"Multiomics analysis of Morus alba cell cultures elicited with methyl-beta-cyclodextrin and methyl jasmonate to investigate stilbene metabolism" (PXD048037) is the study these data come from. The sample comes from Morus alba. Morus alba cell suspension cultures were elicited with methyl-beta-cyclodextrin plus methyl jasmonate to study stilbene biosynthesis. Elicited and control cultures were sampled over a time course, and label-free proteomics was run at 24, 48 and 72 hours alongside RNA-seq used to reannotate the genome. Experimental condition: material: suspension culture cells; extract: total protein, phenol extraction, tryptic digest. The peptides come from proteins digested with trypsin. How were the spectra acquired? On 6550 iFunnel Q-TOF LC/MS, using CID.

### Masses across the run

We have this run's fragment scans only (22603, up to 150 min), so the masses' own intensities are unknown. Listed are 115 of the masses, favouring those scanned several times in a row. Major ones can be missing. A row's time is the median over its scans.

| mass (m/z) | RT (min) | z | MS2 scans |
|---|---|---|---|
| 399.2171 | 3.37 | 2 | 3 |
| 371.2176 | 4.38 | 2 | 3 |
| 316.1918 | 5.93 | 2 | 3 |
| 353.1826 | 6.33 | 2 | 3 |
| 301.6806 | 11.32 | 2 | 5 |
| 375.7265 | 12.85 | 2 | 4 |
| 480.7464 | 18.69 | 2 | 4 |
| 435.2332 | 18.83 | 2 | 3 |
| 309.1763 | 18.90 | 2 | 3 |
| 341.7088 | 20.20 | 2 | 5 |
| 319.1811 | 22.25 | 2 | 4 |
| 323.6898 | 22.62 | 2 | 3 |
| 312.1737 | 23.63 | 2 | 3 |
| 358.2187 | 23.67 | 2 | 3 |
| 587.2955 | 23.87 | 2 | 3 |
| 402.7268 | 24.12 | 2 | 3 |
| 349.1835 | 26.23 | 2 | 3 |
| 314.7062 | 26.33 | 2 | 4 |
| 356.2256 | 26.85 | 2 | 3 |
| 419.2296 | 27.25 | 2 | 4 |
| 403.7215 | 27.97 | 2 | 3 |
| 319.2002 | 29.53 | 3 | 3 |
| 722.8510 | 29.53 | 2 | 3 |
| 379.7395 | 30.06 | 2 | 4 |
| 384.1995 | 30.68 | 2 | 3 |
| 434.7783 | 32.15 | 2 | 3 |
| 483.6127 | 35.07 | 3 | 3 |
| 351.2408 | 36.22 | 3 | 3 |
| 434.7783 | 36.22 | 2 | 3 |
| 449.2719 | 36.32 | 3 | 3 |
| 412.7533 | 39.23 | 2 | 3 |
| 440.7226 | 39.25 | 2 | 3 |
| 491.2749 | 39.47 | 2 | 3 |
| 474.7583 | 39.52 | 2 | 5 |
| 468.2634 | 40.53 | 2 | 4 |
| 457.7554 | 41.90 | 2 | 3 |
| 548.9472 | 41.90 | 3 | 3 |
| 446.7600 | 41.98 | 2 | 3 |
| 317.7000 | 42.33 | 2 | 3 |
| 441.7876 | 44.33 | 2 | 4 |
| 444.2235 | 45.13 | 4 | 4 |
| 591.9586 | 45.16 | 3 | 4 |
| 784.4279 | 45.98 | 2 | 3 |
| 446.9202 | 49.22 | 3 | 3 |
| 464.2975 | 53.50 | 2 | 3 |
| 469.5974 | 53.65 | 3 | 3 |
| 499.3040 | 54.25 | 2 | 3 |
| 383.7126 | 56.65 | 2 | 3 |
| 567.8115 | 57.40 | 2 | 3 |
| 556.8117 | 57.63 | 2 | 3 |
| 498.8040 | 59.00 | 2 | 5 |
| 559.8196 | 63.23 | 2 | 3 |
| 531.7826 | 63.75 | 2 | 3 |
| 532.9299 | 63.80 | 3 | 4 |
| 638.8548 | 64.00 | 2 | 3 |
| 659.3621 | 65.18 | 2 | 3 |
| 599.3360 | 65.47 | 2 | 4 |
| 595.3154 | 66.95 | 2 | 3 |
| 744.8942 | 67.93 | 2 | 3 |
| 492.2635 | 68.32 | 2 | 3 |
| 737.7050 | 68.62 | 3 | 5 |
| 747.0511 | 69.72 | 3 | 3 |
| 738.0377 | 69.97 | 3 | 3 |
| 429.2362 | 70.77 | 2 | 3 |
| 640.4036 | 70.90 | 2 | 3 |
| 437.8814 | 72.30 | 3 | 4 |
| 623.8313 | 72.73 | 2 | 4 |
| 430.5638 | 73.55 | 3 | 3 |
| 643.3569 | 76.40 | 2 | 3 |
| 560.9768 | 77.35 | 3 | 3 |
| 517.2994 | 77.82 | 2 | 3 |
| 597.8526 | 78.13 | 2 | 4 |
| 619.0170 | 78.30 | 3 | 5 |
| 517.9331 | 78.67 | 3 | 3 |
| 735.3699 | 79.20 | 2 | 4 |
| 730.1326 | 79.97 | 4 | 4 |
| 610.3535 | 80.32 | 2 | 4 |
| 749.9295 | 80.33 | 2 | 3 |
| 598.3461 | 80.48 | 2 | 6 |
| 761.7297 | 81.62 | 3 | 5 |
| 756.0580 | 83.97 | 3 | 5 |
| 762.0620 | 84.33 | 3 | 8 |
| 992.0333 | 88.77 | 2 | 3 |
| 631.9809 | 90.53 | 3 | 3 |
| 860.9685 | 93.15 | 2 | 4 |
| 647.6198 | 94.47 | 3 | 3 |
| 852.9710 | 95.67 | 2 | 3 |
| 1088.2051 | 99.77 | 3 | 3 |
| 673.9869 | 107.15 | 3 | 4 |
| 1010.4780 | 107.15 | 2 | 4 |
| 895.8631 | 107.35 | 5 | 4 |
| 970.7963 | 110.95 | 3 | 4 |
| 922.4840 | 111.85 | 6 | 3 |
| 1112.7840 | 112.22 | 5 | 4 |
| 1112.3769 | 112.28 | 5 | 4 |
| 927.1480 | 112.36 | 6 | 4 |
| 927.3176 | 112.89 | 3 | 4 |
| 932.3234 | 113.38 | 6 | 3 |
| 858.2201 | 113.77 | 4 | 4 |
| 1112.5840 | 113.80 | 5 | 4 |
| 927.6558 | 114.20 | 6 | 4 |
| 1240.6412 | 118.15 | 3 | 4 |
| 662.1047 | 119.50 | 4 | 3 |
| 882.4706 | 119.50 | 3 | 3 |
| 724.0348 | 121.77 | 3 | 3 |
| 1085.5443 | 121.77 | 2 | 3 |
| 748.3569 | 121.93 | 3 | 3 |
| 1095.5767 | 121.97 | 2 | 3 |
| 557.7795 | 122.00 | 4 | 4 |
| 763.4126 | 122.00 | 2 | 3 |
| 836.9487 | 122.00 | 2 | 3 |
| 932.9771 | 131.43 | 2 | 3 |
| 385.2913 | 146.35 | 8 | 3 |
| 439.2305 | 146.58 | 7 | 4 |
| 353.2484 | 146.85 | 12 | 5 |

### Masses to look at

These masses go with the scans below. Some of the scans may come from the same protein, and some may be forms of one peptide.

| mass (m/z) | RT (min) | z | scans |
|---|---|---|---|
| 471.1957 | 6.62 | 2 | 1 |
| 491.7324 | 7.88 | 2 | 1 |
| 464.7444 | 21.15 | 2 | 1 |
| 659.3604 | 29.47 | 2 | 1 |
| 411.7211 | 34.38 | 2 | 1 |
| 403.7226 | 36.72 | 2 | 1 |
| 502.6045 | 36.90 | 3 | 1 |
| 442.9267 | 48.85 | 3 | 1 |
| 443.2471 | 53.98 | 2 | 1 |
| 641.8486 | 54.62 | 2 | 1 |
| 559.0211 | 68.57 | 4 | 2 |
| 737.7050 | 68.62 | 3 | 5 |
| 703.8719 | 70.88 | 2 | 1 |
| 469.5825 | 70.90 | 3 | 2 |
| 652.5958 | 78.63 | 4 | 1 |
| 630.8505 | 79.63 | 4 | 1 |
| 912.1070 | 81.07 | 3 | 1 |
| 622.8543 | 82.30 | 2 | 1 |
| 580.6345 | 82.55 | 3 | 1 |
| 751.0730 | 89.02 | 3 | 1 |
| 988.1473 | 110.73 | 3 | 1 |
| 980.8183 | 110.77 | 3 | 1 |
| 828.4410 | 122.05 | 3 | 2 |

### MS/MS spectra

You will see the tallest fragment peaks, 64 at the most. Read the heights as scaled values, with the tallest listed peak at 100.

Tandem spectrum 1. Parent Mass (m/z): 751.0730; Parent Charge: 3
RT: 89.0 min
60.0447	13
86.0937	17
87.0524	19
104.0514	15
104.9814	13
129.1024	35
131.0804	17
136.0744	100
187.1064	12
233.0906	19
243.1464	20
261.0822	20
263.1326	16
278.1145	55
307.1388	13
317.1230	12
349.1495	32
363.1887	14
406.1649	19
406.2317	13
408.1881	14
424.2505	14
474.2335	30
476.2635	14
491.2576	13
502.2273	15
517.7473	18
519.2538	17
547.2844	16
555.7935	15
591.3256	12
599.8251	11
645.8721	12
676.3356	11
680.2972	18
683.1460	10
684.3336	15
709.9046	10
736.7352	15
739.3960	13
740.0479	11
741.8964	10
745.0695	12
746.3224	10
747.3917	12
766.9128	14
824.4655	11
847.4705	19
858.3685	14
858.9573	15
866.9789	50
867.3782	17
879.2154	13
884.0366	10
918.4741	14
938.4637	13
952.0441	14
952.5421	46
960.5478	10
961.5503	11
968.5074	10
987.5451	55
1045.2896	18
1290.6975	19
Peak annotations: y3 +TDK 363.19 | y4 +L 476.26 | y12 1290.70 | y13(2+) +K 709.90 | y14(2+) +N 766.91 | y16(2+) +SL 866.98 | y18(2+) +GI 952.04 | y19(2+) +A 987.55 | b2 +YN 278.11 | b3 +A 349.15 | b4 +G 406.16 | b5 +I 519.25 | y1-H2O 129.10 | b2-NH3 261.08 | b5-NH3 502.23 | a5 491.26 | prec-H2O(3+) 745.07 | int. NK 243.15 | Imm-S 60.04 | Imm-L/I 86.09 | Imm-Y 136.07
Ranked matches:
#1 YNAGISLNKPDFSAALLLTDK, 0.90
Source protein: Mitochondrial outer membrane protein porin 4 (L484_001184, W9T279, Morus notabilis)

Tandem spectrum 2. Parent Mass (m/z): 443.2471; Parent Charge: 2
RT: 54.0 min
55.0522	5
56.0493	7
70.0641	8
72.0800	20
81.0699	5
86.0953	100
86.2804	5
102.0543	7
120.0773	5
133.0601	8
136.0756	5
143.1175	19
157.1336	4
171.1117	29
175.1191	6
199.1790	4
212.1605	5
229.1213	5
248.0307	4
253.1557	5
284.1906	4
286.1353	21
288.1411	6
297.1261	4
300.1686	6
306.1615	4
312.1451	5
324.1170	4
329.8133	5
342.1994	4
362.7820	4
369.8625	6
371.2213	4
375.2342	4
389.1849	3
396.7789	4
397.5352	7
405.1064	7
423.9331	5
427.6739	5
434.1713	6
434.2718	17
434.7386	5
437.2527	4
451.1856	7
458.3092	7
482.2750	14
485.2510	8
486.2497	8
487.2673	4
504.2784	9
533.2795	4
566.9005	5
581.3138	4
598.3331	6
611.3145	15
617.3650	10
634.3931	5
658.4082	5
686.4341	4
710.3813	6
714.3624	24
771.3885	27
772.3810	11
Peak annotations: y1 +R 175.12 | y4 +SPQ 487.27 | b2 +DL 229.12 | b3 +G 286.14 | b5 +IS 486.25 | Imm-P 70.06 | Imm-L/I 86.10
Ranked matches:
#1 DLGISPQR, 0.30
#2 none of these, 0.70
Source protein: DnaJ homolog subfamily C member 16 (L484_012026, W9QS65, Morus notabilis), if the peptide is right

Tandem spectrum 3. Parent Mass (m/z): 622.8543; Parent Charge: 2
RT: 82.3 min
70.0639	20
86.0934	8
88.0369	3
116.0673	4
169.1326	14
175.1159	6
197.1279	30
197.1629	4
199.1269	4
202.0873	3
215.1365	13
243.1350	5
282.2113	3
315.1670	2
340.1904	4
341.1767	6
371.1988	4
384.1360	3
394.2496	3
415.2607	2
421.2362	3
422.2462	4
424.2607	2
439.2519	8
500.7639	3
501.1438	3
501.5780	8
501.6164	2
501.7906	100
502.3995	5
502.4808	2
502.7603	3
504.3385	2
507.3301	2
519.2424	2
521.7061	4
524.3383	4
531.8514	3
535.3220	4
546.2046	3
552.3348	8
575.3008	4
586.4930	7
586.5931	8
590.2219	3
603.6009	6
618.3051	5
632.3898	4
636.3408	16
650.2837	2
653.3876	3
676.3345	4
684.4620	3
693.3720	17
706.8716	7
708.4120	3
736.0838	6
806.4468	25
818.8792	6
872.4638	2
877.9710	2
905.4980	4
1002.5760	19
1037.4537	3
Peak annotations: y1 +R 175.12 | y6 636.34 | y7 +G 693.37 | y8 +I 806.45 | y10 +PV 1002.58 | y10(2+) 501.79 | b2 +EL 243.14 | b3 +P 340.19 | b4 +V 439.25 | b5 +I 552.33 | y7-NH3 676.33 | b4-H2O 421.24 | b10-H2O 905.50 | a2 215.14 | int. PV-CO 169.13 | int. PV 197.13 | int. IGGS 315.17 | Imm-P 70.06 | Imm-L/I 86.09
Ranked matches:
#1 ELPVIGGSGLFR, 0.99
Source protein: Dirigent protein (L484_016709, W9RQ57, Morus notabilis)

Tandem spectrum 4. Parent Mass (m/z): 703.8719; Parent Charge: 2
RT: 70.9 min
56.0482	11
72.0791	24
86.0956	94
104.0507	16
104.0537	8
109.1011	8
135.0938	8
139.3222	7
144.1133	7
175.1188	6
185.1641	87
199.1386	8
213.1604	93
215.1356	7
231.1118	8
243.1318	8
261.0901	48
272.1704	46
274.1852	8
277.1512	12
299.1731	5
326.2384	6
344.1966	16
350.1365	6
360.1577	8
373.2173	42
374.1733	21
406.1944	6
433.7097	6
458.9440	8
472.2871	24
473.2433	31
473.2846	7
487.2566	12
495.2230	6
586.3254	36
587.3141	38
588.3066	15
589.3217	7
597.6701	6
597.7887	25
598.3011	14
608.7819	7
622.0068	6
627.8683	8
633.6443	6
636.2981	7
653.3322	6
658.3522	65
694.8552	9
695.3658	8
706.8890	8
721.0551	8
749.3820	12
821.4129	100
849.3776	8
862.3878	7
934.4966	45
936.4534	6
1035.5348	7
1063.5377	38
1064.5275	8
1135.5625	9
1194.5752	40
Peak annotations: y1 +R 175.12 | y2 +P 272.17 | y3 +T 373.22 | y4 +V 472.29 | y5 +D 587.31 | y6 +A 658.35 | y7 +Y 821.41 | y8 +L 934.50 | y9 +E 1063.54 | y10 +M 1194.58 | y10(2+) 597.79 | b2 +IV 213.16 | b3 +M 344.20 | b4 +E 473.24 | b5 +L 586.33 | b6 +Y 749.38 | b10 1135.56 | a2 185.16 | prec-H2O(2+) 694.86 | prec-NH3(2+) 695.37 | int. EL 243.13 | int. ME 261.09 | int. YAD 350.14 | int. VME 360.16 | int. MEL 374.17 | int. ELY 406.19 | Imm-V 72.08 | Imm-L/I 86.10 | Imm-M 104.05
Ranked matches:
#1 IVMELYADVTPR, 0.99
Source protein: Peptidyl-prolyl cis-trans isomerase (L484_016063, W9RZB7, Morus notabilis)

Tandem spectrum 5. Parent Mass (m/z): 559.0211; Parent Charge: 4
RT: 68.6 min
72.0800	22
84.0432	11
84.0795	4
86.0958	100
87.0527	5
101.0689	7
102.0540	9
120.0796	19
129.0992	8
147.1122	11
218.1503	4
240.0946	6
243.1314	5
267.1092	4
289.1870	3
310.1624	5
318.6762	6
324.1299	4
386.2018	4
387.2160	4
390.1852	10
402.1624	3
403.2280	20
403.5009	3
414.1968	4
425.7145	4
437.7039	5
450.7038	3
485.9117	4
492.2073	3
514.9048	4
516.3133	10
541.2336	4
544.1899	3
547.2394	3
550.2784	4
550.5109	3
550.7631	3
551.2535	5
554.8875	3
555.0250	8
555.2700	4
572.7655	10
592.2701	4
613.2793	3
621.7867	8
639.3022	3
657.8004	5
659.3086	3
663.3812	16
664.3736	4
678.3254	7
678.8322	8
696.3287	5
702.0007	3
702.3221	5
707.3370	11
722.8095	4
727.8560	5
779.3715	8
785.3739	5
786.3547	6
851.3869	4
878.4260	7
Peak annotations: y1 +K 147.11 | y2 +A 218.15 | y3 +A 289.19 | y4 +N 403.23 | y5 +I 516.31 | y6 +F 663.38 | y11(2+) 621.79 | y12(2+) +L 678.33 | y13(2+) +V 727.86 | y14(2+) +D 785.37 | y19(3+) 707.34 | b5 551.25 | b7 +ID 779.37 | b7(2+) 390.19 | b8 +V 878.43 | y4-NH3 386.20 | y11-NH3(2+) 613.28 | int. EH 267.11 | int. GEH 324.13 | Imm-V 72.08 | Imm-E-H2O 84.04 | Imm-K-NH3 84.08 | Imm-L/I 86.10 | Imm-Q 101.07 | Imm-E 102.05 | Imm-F 120.08 | y12(2+)+i 678.83
Ranked matches:
#1 LGEHNIDVLEGNEQFINAAK with a sodium ion in place of a proton (+21.982 Da); the site is not settled, 0.90
Source protein: Trypsin (P00761, Sus scrofa), a common contaminant

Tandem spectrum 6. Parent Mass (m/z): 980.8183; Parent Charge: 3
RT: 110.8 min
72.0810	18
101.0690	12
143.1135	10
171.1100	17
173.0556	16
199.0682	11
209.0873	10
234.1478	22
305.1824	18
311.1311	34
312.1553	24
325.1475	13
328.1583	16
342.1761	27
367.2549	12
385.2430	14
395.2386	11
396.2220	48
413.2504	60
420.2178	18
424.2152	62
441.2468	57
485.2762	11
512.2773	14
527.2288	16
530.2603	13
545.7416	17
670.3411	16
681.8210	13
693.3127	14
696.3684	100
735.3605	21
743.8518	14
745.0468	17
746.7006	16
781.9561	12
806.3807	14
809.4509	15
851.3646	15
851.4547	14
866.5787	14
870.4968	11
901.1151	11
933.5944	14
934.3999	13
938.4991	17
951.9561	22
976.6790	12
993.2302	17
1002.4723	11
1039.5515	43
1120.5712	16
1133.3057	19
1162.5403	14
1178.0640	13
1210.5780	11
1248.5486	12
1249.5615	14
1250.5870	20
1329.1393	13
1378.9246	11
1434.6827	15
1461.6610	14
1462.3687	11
Peak annotations: y2 +SK 234.15 | y3 +A 305.18 | y6 +PFF 696.37 | y7 +L 809.45 | y8 +E 938.50 | y9 +T 1039.55 | y12(2+) +SNV 670.34 | y22(2+) 1250.59 | b2 +GL 171.11 | b4 +NG 342.18 | b5 +V 441.25 | b9 851.45 | y7-H2O(2+) 396.22 | b4-NH3 325.15 | b5-NH3 424.22 | b8-NH3 735.36 | a5 413.25 | int. VPD 312.16 | Imm-V 72.08 | Imm-Q 101.07
Ranked matches:
#1 GLNGVPDVVEC[+57.0215]SFVQSNVTELPFFASK, 0.90
Source protein: Malate dehydrogenase (L484_018688, W9S9W9, Morus notabilis)

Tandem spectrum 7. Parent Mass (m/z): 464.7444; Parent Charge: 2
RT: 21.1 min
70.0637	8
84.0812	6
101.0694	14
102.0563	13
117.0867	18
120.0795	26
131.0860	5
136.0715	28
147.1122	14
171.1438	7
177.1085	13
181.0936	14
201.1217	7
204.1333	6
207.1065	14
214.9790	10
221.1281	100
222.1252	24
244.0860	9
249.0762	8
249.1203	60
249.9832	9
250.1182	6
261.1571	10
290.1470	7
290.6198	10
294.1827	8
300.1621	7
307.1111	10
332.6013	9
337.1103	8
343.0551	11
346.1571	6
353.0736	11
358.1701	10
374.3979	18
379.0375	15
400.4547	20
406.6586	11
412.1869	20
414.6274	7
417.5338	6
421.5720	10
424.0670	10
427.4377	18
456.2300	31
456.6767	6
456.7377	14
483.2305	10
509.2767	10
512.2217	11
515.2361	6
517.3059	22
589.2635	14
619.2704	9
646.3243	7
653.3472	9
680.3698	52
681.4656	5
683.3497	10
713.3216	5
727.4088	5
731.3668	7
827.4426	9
Peak annotations: y1 +K 147.11 | y5 517.31 | y6 +Y 680.37 | y7 +F 827.44 | b2 +TF 249.12 | b3 +Y 412.19 | b4 +A 483.23 | y2-NH3 201.12 | a2 221.13 | prec-NH3(2+) 456.23 | Imm-K-NH3 84.08 | Imm-F 120.08
Ranked matches:
#1 TFYAGK[+43.0058]AK, 0.80
#2 TFYAGKAK[+43.0058], 0.05
Positional isomers that this scan does not fully resolve.
Source protein: Malate dehydrogenase (L484_018688, W9S9W9, Morus notabilis)

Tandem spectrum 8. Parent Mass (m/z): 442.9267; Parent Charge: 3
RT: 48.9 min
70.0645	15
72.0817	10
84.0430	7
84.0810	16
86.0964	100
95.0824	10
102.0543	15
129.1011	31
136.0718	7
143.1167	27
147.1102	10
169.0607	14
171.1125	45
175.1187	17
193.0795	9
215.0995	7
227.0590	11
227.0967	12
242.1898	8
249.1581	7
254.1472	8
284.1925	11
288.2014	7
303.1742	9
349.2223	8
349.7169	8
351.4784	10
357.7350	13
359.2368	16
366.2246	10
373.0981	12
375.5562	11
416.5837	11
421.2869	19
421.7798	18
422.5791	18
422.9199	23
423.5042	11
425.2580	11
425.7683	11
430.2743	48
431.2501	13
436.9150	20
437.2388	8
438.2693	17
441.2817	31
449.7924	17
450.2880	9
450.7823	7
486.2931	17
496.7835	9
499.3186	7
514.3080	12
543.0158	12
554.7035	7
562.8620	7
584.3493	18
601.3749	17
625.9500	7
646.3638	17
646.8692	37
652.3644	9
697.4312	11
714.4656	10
Peak annotations: y1 +K 147.11 | y4 +PEL 486.29 | y7(2+) +KLK[+43.0058] 449.79 | y8(2+) +E 514.31 | y1-H2O 129.10 | y7-NH3(2+) 441.28 | b2-H2O 169.06 | b6-H2O 652.36 | a1 102.05 | prec-H2O(3+) 436.92 | Imm-P 70.06 | Imm-E-H2O 84.04 | Imm-K-NH3 84.08 | Imm-L/I 86.10
Ranked matches:
#1 EGLEKLK[+43.0058]PELK, 0.35
#2 EGLEK[+43.0058]LKPELK, 0.05
#3 none of these, 0.60
Positional isomers that this scan does not fully resolve.
Source protein: Malate dehydrogenase (L484_018688, W9S9W9, Morus notabilis), if the peptide is right

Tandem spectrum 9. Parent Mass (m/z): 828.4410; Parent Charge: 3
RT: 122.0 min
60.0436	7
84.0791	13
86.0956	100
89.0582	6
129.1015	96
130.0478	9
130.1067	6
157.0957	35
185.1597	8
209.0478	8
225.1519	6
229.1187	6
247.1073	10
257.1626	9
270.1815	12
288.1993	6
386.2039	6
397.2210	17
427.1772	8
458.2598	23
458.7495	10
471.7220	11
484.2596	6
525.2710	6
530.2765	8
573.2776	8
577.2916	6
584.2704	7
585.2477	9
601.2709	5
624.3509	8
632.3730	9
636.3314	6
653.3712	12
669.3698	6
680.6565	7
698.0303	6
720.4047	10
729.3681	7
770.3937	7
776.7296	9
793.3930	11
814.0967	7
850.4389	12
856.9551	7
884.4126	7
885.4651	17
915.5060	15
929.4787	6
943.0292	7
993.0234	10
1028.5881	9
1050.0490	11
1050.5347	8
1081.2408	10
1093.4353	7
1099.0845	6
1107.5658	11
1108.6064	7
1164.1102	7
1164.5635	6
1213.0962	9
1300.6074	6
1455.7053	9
Peak annotations: y5 632.37 | y7 +PW 915.51 | y7(2+) 458.26 | y8 +I 1028.59 | y14(2+) 856.96 | y15(2+) +G 885.47 | y18(2+) +DTI 1050.05 | y19(2+) +D 1107.57 | y20(2+) +I 1164.11 | b2 +GV 157.10 | b3 +I 270.18 | b6 +DDT 601.27 | b14 1455.71 | a2 129.10 | int. ID 229.12 | int. IPW 397.22 | int. PWLQK 653.37 | Imm-K-NH3 84.08 | Imm-L/I 86.10 | a2+i 130.11
Ranked matches:
#1 GVIDDTIGEGTHFLIPWLQKPF, 0.90
Source protein: Prohibitin (L484_017655, W9S8G3, Morus notabilis)

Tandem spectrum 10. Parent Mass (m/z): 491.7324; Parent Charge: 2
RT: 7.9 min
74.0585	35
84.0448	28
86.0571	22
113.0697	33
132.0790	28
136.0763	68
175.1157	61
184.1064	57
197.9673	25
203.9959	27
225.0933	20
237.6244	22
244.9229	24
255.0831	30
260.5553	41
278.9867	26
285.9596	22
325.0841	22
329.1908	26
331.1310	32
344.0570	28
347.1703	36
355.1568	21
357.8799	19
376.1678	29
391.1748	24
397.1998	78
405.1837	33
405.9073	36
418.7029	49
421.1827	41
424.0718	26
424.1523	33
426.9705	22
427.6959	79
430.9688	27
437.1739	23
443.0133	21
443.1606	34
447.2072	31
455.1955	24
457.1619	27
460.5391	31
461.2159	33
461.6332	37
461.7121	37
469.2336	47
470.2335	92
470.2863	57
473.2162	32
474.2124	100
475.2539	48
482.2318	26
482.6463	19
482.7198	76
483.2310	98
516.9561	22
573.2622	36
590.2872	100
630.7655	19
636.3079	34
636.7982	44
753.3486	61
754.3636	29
Peak annotations: y1 +R 175.12 | y3 +EK[+43.0058] 475.25 | y6(2+) +TYD 427.70 | y2-NH3 329.19 | prec-H2O(2+) 482.72 | Imm-T 74.06
Ranked matches:
#1 AGTYDEK[+43.0058]R, 0.75
#2 none of these, 0.25
Source protein: Malate dehydrogenase (L484_018688, W9S9W9, Morus notabilis), if the peptide is right

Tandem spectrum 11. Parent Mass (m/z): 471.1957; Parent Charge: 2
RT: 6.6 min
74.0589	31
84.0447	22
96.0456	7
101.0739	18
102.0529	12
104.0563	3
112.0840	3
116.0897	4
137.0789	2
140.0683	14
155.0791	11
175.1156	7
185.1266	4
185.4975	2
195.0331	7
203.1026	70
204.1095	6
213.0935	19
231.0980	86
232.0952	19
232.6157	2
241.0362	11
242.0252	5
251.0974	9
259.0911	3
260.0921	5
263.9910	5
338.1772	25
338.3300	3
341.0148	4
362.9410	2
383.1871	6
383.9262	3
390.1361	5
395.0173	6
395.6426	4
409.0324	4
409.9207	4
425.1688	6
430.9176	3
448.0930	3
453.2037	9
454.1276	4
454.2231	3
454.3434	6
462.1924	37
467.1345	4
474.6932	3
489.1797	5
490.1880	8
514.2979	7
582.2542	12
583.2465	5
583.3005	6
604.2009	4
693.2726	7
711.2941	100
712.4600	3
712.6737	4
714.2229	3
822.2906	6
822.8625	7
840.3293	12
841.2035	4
Peak annotations: y1 +R 175.12 | y2 +Y 338.18 | y3 +D 453.20 | y4 +E 582.25 | y5 +E 711.29 | b2 +SE[+14.0157] 231.10 | b4 +EE 489.18 | b5 +D 604.20 | y5-H2O 693.27 | a2 203.10 | prec-H2O(2+) 462.19 | int. EE 259.09 | Imm-E-H2O 84.04 | Imm-E 102.05
Ranked matches:
#1 SE[+14.0157]EEDYR, 0.60
#2 none of these, 0.40
Source protein: Pro-resilin (L484_013569, W9QPR4, Morus notabilis), if the peptide is right

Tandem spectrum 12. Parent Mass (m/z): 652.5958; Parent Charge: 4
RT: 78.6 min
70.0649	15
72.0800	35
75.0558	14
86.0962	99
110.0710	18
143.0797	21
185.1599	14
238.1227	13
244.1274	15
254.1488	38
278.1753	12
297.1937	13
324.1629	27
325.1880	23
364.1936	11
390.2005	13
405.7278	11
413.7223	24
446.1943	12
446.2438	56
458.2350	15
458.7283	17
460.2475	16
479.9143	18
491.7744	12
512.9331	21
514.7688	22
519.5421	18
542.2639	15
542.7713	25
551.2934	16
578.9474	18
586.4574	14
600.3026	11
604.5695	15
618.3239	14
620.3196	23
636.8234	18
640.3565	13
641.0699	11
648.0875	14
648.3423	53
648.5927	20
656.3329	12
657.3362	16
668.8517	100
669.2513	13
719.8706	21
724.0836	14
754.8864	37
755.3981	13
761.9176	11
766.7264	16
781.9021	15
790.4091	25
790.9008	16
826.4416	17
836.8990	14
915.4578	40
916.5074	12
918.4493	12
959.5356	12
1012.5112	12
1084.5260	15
Peak annotations: y3 +NTR 390.20 | y5 +HI 640.36 | y6(2+) +S 364.19 | y7 +V 826.44 | y7(2+) 413.72 | y9 +AD 1012.51 | y12(2+) +GVA 620.32 | y13(2+) +P 668.85 | y13(3+) 446.24 | y14(3+) +T 479.91 | y15(2+) +A 754.89 | y16(2+) +A 790.41 | b3 +VSH 324.16 | b8 915.46 | b8(2+) 458.24 | b9(2+) +I 514.77 | y16-NH3(2+) 781.90 | prec-H2O(4+) 648.09 | prec-NH3(4+) 648.34 | int. AA 143.08 | int. AAT 244.13 | int. PGV 254.15 | Imm-P 70.06 | Imm-V 72.08 | Imm-L/I 86.10 | Imm-H 110.07 | prec-NH3(4+)+i 648.59
Ranked matches:
#1 VSHLSLYDIAATPGVAADVSHINTR, 0.90
Source protein: Malate dehydrogenase (L484_018688, W9S9W9, Morus notabilis)

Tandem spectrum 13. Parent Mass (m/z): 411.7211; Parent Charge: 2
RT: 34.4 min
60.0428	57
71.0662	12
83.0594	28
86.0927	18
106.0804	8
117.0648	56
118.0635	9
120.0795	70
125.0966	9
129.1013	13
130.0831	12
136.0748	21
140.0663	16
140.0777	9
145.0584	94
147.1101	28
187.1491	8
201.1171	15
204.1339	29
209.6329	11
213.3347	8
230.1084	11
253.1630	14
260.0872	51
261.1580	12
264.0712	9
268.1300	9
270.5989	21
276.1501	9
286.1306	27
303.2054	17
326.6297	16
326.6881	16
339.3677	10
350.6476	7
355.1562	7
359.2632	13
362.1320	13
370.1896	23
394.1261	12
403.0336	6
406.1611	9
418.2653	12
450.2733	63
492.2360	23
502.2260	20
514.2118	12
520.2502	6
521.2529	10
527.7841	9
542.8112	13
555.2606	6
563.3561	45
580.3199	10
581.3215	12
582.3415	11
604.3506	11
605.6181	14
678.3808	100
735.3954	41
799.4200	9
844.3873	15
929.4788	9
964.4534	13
Peak annotations: y1 +K 147.11 | y2 +G 204.13 | y3 +V 303.21 | y4 +F 450.27 | y5 +L 563.36 | y6 +D 678.38 | y7 +G 735.40 | b2 +SG 145.06 | b3 +D 260.09 | b5 +LF 520.25 | y1-H2O 129.10 | b4-H2O 355.16 | b5-H2O 502.23 | a2 117.06 | int. LF 261.16 | Imm-F 120.08
Ranked matches:
#1 SGDLFVGK, 0.99
Source protein: Uncharacterized protein (L484_000569, W9SEW8, Morus notabilis)

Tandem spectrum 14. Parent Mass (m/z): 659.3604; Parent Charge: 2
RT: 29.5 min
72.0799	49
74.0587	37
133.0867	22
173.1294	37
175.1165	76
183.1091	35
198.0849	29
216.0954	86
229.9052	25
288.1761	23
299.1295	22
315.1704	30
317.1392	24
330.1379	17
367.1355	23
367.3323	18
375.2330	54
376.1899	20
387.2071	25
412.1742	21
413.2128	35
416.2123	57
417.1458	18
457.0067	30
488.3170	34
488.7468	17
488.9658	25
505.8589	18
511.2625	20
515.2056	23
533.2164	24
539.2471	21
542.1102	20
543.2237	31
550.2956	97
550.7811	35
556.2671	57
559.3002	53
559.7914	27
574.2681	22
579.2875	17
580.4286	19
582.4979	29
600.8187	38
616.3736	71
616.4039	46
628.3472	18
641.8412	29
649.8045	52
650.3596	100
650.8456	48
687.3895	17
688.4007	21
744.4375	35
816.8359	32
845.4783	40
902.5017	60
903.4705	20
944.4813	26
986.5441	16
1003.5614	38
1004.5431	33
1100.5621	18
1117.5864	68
Peak annotations: y1 +R 175.12 | y3 +TV 375.23 | y4 +L 488.32 | y5 +Q 616.37 | y7 +GA 744.44 | y8 +T 845.48 | y9 +G 902.50 | y10 +T 1003.56 | y11 +N 1117.59 | y11(2+) 559.30 | b3 +VTN 315.17 | b4 +T 416.21 | y11-NH3 1100.56 | y11-H2O(2+) 550.30 | y11-NH3(2+) 550.78 | y12-H2O(2+) 600.82 | b6-H2O 556.27 | a2 173.13 | prec-H2O(2+) 650.36 | prec-NH3(2+) 650.85 | int. TN-H2O 198.08 | int. TN 216.10 | Imm-V 72.08 | Imm-T 74.06
Ranked matches:
#1 VTNTGTGAQLTVR, 0.99
Source protein: Wound-induced protein WIN2 (L484_024571, W9RI60, Morus notabilis)

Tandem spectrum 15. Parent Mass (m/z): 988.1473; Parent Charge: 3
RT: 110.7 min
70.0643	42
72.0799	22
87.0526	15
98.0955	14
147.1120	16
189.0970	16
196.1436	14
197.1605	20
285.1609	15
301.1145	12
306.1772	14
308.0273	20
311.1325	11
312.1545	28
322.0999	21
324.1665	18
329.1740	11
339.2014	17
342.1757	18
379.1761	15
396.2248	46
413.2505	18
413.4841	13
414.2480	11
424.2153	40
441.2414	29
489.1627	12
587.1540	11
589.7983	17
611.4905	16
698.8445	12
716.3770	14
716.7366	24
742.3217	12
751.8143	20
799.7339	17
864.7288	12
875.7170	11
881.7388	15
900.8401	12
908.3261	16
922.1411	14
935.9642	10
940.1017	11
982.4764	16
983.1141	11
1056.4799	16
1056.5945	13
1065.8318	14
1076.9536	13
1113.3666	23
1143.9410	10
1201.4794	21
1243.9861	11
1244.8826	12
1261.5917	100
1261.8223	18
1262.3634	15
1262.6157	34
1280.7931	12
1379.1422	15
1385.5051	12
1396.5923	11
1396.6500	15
Peak annotations: none
Ranked matches: unknown

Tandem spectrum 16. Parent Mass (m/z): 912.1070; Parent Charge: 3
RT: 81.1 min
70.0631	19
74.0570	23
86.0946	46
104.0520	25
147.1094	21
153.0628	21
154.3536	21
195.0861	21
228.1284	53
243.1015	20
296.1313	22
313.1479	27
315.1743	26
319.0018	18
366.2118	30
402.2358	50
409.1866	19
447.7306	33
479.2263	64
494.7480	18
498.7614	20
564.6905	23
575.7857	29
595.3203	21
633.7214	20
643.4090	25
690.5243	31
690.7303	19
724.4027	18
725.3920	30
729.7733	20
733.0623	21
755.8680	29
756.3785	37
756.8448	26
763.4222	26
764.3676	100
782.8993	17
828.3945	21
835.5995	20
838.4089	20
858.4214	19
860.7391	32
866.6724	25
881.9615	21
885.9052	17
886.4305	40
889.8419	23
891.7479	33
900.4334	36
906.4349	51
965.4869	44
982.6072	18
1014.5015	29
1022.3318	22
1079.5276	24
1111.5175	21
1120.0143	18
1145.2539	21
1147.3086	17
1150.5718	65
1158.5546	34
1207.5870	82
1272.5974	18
Peak annotations: y4 479.23 | y8 1014.50 | y10 +GS 1158.55 | y11 +N 1272.60 | y14(2+) +PGT 764.37 | y16(2+) +AG 828.39 | b3 +HTG 296.13 | b8 763.42 | b9(2+) +M 447.73 | b10 +A 965.49 | b11 +N 1079.53 | b12 +A 1150.57 | b12(2+) 575.79 | b13 +G 1207.59 | y8-H2O(2+) 498.76 | y14-NH3(2+) 755.87 | b23-NH3(2+) 1120.01 | prec-NH3(3+) 906.43 | int. TGPG 313.15 | Imm-P 70.06 | Imm-L/I 86.09 | Imm-M 104.05
Ranked matches:
#1 HTGPGILSMANAGPGTNGSQFFIC[+57.0215]TAK, 0.90
Source protein: Peptidyl-prolyl cis-trans isomerase (L484_024957, W9QSX5, Morus notabilis)

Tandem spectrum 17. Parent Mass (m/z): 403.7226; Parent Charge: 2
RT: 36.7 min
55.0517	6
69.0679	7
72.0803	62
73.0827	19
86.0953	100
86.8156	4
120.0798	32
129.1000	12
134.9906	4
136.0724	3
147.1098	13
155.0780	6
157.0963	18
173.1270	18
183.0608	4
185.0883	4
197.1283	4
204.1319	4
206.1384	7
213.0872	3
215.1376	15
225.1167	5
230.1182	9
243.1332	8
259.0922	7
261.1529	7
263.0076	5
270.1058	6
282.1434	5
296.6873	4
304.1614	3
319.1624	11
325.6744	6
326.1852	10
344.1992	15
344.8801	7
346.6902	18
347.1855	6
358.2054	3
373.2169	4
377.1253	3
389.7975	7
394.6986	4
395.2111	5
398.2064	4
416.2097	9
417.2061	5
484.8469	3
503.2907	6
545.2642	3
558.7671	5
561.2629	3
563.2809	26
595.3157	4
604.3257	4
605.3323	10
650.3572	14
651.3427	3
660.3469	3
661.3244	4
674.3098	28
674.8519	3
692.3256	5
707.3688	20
Peak annotations: y1 +K 147.11 | y2 +G 204.13 | y3 +G 261.15 | y5 +LE 503.29 | y6 +F 650.36 | y6(2+) 325.67 | y7 +G 707.37 | b2 +VG 157.10 | b3 +F 304.16 | b7 660.35 | a2 129.10 | prec-NH3(2+) 395.21 | int. LE-CO 215.14 | int. LE 243.13 | Imm-V 72.08 | Imm-L/I 86.10 | Imm-F 120.08
Ranked matches:
#1 VGFLEGGK, 0.98
Source protein: Trypsin (P00761, Sus scrofa), a common contaminant

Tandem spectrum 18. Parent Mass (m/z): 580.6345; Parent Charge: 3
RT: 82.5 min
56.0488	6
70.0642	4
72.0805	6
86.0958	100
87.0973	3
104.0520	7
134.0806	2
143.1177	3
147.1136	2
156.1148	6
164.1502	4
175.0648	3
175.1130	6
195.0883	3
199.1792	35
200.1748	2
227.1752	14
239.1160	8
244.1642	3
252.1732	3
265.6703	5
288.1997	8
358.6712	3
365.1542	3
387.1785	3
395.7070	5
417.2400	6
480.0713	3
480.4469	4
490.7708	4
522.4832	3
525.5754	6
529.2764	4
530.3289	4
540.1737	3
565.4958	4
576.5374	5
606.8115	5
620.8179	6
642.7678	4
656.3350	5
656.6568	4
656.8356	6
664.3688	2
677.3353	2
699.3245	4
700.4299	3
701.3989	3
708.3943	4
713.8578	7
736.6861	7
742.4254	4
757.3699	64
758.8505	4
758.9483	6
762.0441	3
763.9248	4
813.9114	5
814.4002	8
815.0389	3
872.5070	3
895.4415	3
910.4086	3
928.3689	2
Peak annotations: none
Ranked matches: not identified

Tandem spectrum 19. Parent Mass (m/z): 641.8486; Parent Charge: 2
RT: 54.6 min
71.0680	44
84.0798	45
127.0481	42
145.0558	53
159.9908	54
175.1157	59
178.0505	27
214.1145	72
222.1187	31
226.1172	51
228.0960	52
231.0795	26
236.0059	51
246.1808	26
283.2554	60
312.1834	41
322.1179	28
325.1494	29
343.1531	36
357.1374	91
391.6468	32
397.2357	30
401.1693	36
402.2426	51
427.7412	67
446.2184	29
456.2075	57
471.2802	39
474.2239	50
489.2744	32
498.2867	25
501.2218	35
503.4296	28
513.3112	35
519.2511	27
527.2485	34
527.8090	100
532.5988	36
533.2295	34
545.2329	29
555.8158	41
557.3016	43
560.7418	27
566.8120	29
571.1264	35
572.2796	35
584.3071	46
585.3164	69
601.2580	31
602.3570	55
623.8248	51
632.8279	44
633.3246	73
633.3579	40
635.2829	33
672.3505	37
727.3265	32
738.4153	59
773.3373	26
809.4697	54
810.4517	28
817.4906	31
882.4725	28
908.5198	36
Peak annotations: y1 +R 175.12 | y2 +H 312.18 | y6 738.42 | y7 +A 809.47 | y8 +V 908.52 | y10(2+) +TT 555.82 | b5 474.22 | b4-H2O 357.14 | b5-H2O 456.21 | b6-H2O 527.25 | b8-H2O 727.33 | prec-H2O(2+) 632.83 | prec-NH3(2+) 633.32
Ranked matches:
#1 N[+0.9840]GTTVAAELIHR, 0.85
#2 none of these, 0.15
Source protein: Mitochondrial outer membrane protein porin 4 (L484_001184, W9T279, Morus notabilis)

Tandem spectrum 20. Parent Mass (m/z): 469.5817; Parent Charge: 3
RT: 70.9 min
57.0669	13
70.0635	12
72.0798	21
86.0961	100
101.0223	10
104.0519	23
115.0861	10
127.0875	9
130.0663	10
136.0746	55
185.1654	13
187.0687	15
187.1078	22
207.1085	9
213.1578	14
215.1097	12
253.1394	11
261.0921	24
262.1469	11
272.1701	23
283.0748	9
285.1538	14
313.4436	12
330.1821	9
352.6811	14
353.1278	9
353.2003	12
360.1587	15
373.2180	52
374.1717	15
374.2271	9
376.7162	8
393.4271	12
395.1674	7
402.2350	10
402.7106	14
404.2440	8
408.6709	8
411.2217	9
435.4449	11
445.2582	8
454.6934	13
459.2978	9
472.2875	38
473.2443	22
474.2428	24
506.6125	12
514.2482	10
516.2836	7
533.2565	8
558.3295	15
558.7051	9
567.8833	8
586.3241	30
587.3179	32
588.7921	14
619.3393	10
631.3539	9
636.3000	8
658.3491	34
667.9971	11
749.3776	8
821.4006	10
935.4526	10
Same neutral mass as scan 4, in a different charge state and at about the same time. Shared peaks include that scan's b5, b6, y2, y3, y4, y5, y6 and y7.
Peak annotations: y2 +PR 272.17 | y3 +T 373.22 | y4 +V 472.29 | y5 +D 587.32 | y6 +A 658.35 | y7 +Y 821.40 | b2 +IV 213.16 | b4 +ME 473.24 | b5 +L 586.32 | b6 +Y 749.38 | b8 +AD 935.45 | y5-H2O(2+) 285.15 | y10-H2O(2+) 588.79 | a2 185.17 | a5 558.33 | int. AD 187.07 | int. VME 360.16 | int. MEL 374.17 | Imm-P 70.06 | Imm-V 72.08 | Imm-L/I 86.10 | Imm-M 104.05 | Imm-Y 136.07
Ranked matches:
#1 IVMELYADVTPR, 0.99
Source protein: Peptidyl-prolyl cis-trans isomerase (L484_016063, W9RZB7, Morus notabilis)

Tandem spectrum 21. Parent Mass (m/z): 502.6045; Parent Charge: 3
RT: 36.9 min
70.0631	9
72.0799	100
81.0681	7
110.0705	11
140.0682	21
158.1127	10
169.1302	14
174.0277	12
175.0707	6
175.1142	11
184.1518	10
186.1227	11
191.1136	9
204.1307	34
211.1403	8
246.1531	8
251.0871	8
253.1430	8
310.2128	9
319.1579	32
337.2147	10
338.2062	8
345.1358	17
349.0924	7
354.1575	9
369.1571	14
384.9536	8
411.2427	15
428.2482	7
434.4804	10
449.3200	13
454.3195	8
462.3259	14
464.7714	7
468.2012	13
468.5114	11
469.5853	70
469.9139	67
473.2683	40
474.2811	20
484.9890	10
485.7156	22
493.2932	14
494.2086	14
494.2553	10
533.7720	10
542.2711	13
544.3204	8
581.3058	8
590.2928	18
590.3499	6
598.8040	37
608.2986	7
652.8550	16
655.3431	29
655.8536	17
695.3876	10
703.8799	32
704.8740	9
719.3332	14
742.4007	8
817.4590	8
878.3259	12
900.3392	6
Peak annotations: y2 +AR 246.15 | y5 +SEQ 590.29 | y6 +E 719.33 | y8(2+) +HN 485.72 | y9(2+) +I 542.27 | y10(2+) +I 598.80 | y11(2+) +I 655.34 | y12(2+) +P 703.88 | y12(3+) 469.59 | b3 +VPI 310.21 | a2 169.13 | Imm-P 70.06 | Imm-V 72.08 | Imm-H 110.07
Ranked matches:
#1 VPIIIHNESEQAR, 0.99
Source protein: a variant or close relative of phosphoglycerate mutase (2,3-diphosphoglycerate-dependent) (L484_016595, W9QVZ8, Morus notabilis)

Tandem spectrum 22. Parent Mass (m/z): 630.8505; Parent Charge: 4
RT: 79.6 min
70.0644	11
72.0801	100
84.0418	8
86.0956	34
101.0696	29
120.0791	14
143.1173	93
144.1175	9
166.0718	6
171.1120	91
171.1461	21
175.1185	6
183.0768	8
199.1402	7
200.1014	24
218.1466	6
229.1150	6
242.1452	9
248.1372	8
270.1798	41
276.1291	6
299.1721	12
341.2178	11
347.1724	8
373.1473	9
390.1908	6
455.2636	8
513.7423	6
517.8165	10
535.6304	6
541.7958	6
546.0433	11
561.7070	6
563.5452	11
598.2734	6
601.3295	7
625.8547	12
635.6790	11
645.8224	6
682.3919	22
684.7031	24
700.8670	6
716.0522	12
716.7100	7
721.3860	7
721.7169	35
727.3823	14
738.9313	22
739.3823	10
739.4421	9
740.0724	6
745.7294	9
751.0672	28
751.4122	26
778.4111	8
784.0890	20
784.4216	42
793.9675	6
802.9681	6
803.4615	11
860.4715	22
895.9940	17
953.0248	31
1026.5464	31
Peak annotations: y1 +R 175.12 | y9(2+) 517.82 | y11(2+) +TD 625.85 | y12(2+) +L 682.39 | y12(3+) 455.26 | y13(2+) +L 738.93 | y14(2+) +Q 802.97 | y15(2+) +D 860.47 | y16(2+) +A 895.99 | y17(2+) +N 953.02 | y17(3+) 635.68 | y18(2+) +F 1026.55 | y18(3+) 684.70 | y19(3+) +Q 727.38 | y20(3+) +A 751.07 | y21(3+) +V 784.09 | b2 +AV 171.11 | b3 +V 270.18 | b4 +A 341.22 | a2 143.12 | int. AQ 200.10 | int. VAQ 299.17 | int. AQF 347.17 | Imm-P 70.06 | Imm-V 72.08 | Imm-L/I 86.10 | Imm-Q 101.07 | Imm-F 120.08 | y21(3+)+i 784.42
Ranked matches:
#1 AVVAQFNADQLLTDRPHVSALVR, 0.99
Source protein: Prohibitin (L484_017655, W9S8G3, Morus notabilis)

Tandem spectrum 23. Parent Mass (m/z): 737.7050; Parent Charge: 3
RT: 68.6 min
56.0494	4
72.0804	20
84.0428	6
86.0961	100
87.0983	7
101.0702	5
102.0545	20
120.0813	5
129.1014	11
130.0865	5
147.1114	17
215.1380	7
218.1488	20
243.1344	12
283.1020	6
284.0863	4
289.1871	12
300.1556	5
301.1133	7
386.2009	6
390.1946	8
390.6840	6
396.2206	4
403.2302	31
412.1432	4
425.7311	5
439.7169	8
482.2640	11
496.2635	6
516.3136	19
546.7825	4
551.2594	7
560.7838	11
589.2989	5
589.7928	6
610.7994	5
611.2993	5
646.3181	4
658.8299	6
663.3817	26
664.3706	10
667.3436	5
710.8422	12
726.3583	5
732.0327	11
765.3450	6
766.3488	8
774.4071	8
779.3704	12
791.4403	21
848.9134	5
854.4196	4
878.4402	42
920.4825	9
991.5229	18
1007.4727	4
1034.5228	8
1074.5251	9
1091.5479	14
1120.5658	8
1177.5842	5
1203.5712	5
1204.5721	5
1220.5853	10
Relative to scan 5, the neutral mass is about 21.96 Da lighter. The peaks in common include scan 5's b7(2+), b8, y1, y2, y3, y4, y5 and y6. Moved by the same mass, divided by the ion's charge: that scan's y11(2+) to 610.80, y12(2+) to 667.34.
Peak annotations: y1 +K 147.11 | y2 +A 218.15 | y3 +A 289.19 | y4 +N 403.23 | y5 +I 516.31 | y6 +F 663.38 | y7 +Q 791.44 | y7(2+) 396.22 | y8 +E 920.48 | y9 +N 1034.52 | y10 +G 1091.55 | y11 +E 1220.59 | y11(2+) 610.80 | y12(2+) +L 667.34 | b3 +LGE 300.16 | b5 +HN 551.26 | b7 +ID 779.37 | b7(2+) 390.19 | b8 +V 878.44 | b8(2+) 439.72 | b9 +L 991.52 | b9(2+) 496.26 | b10 +E 1120.57 | b10(2+) 560.78 | b11 +G 1177.58 | b11(2+) 589.30 | b12(2+) +N 646.32 | b13(2+) +E 710.84 | y1-H2O 129.10 | y1-NH3 130.09 | y4-NH3 386.20 | y7-NH3 774.41 | y10-NH3 1074.53 | y11-NH3 1203.57 | y12-NH3(2+) 658.83 | b14-NH3(2+) 766.35 | prec-NH3(3+) 732.03 | int. LE-CO 215.14 | int. LE 243.13 | int. EGN-H2O 283.10 | int. EGN 301.11 | Imm-V 72.08 | Imm-L/I 86.10 | Imm-Q 101.07 | Imm-E 102.05 | Imm-F 120.08 | Imm-L/I+i 87.10 | y11(2+)+i 611.30 | y11-NH3+i 1204.57
Ranked matches:
#1 LGEHNIDVLEGNEQFINAAK, 0.99
Source protein: Trypsin (P00761, Sus scrofa), a common contaminant

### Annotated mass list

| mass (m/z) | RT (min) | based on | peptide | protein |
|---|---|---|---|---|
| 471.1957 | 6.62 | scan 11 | SE[+14.0157]EEDYR (uncertain) | Pro-resilin (W9QPR4), if the peptide is right |
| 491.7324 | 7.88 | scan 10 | AGTYDEK[+43.0058]R (uncertain) | Malate dehydrogenase (W9S9W9), if the peptide is right |
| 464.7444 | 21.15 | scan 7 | TFYAGK[+43.0058]AK (site uncertain) | Malate dehydrogenase (W9S9W9) |
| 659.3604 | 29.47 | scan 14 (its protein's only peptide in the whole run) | VTNTGTGAQLTVR | Wound-induced protein WIN2 (W9RI60) (rests on one peptide) |
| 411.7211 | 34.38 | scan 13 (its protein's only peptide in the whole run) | SGDLFVGK | Uncharacterized protein (W9SEW8) (rests on one peptide) |
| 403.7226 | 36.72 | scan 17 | VGFLEGGK | Trypsin (P00761) of Sus scrofa, a contaminant |
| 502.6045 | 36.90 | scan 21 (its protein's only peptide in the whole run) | VPIIIHNESEQAR | a variant or close relative of phosphoglycerate mutase (2,3-diphosphoglycerate-dependent) (W9QVZ8) (rests on one peptide) |
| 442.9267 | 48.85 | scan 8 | EGLEKLK[+43.0058]PELK (only a guess) | Malate dehydrogenase (W9S9W9), if the peptide is right |
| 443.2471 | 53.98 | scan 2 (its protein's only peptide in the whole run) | DLGISPQR (only a guess) | DnaJ homolog subfamily C member 16 (W9QS65), if the peptide is right (rests on one peptide) |
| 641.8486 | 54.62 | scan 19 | N[+0.9840]GTTVAAELIHR | Mitochondrial outer membrane protein porin 4 (W9T279) |
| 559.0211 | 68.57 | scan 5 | LGEHNIDVLEGNEQFINAAK with a sodium ion in place of a proton (+21.982 Da); the site is not settled | Trypsin (P00761) of Sus scrofa, a contaminant |
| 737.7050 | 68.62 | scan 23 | LGEHNIDVLEGNEQFINAAK | Trypsin (P00761) of Sus scrofa, a contaminant |
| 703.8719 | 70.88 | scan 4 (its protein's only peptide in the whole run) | IVMELYADVTPR | Peptidyl-prolyl cis-trans isomerase (W9RZB7) (rests on one peptide) |
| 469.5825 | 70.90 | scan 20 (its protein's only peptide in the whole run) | IVMELYADVTPR | Peptidyl-prolyl cis-trans isomerase (W9RZB7) (rests on one peptide) |
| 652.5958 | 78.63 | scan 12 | VSHLSLYDIAATPGVAADVSHINTR | Malate dehydrogenase (W9S9W9) |
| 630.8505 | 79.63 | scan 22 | AVVAQFNADQLLTDRPHVSALVR | Prohibitin (W9S8G3) |
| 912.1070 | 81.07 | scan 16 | HTGPGILSMANAGPGTNGSQFFIC[+57.0215]TAK | Peptidyl-prolyl cis-trans isomerase (W9QSX5) |
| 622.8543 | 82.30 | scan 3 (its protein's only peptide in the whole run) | ELPVIGGSGLFR | Dirigent protein (W9RQ57) (rests on one peptide) |
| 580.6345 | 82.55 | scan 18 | not assigned | - |
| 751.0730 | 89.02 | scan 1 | YNAGISLNKPDFSAALLLTDK | Mitochondrial outer membrane protein porin 4 (W9T279) |
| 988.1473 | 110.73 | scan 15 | not assigned | - |
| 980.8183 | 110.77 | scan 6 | GLNGVPDVVEC[+57.0215]SFVQSNVTELPFFASK | Malate dehydrogenase (W9S9W9) |
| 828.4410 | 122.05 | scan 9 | GVIDDTIGEGTHFLIPWLQKPF | Prohibitin (W9S8G3) |

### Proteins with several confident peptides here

- Scans 1 and 19: 2 peptides of Mitochondrial outer membrane protein porin 4 (L484_001184, W9T279, Morus notabilis). These scans cover residues 230-250 and 266-277 of its 348 residues.
- Scans 5, 17 and 23: 2 peptides of Trypsin (P00761, Sus scrofa), a common contaminant. These scans cover residues 58-77 and 171-178 of its 231 residues.
- Scans 6, 7 and 12: 3 peptides of Malate dehydrogenase (L484_018688, W9S9W9, Morus notabilis). These scans cover residues 62-86, 191-198 and 277-303 of its 349 residues. Scans 8 and 10 may belong here too.
- Scans 9 and 22: 2 peptides of Prohibitin (L484_017655, W9S8G3, Morus notabilis). These scans cover residues 49-70 and 134-156 of its 279 residues.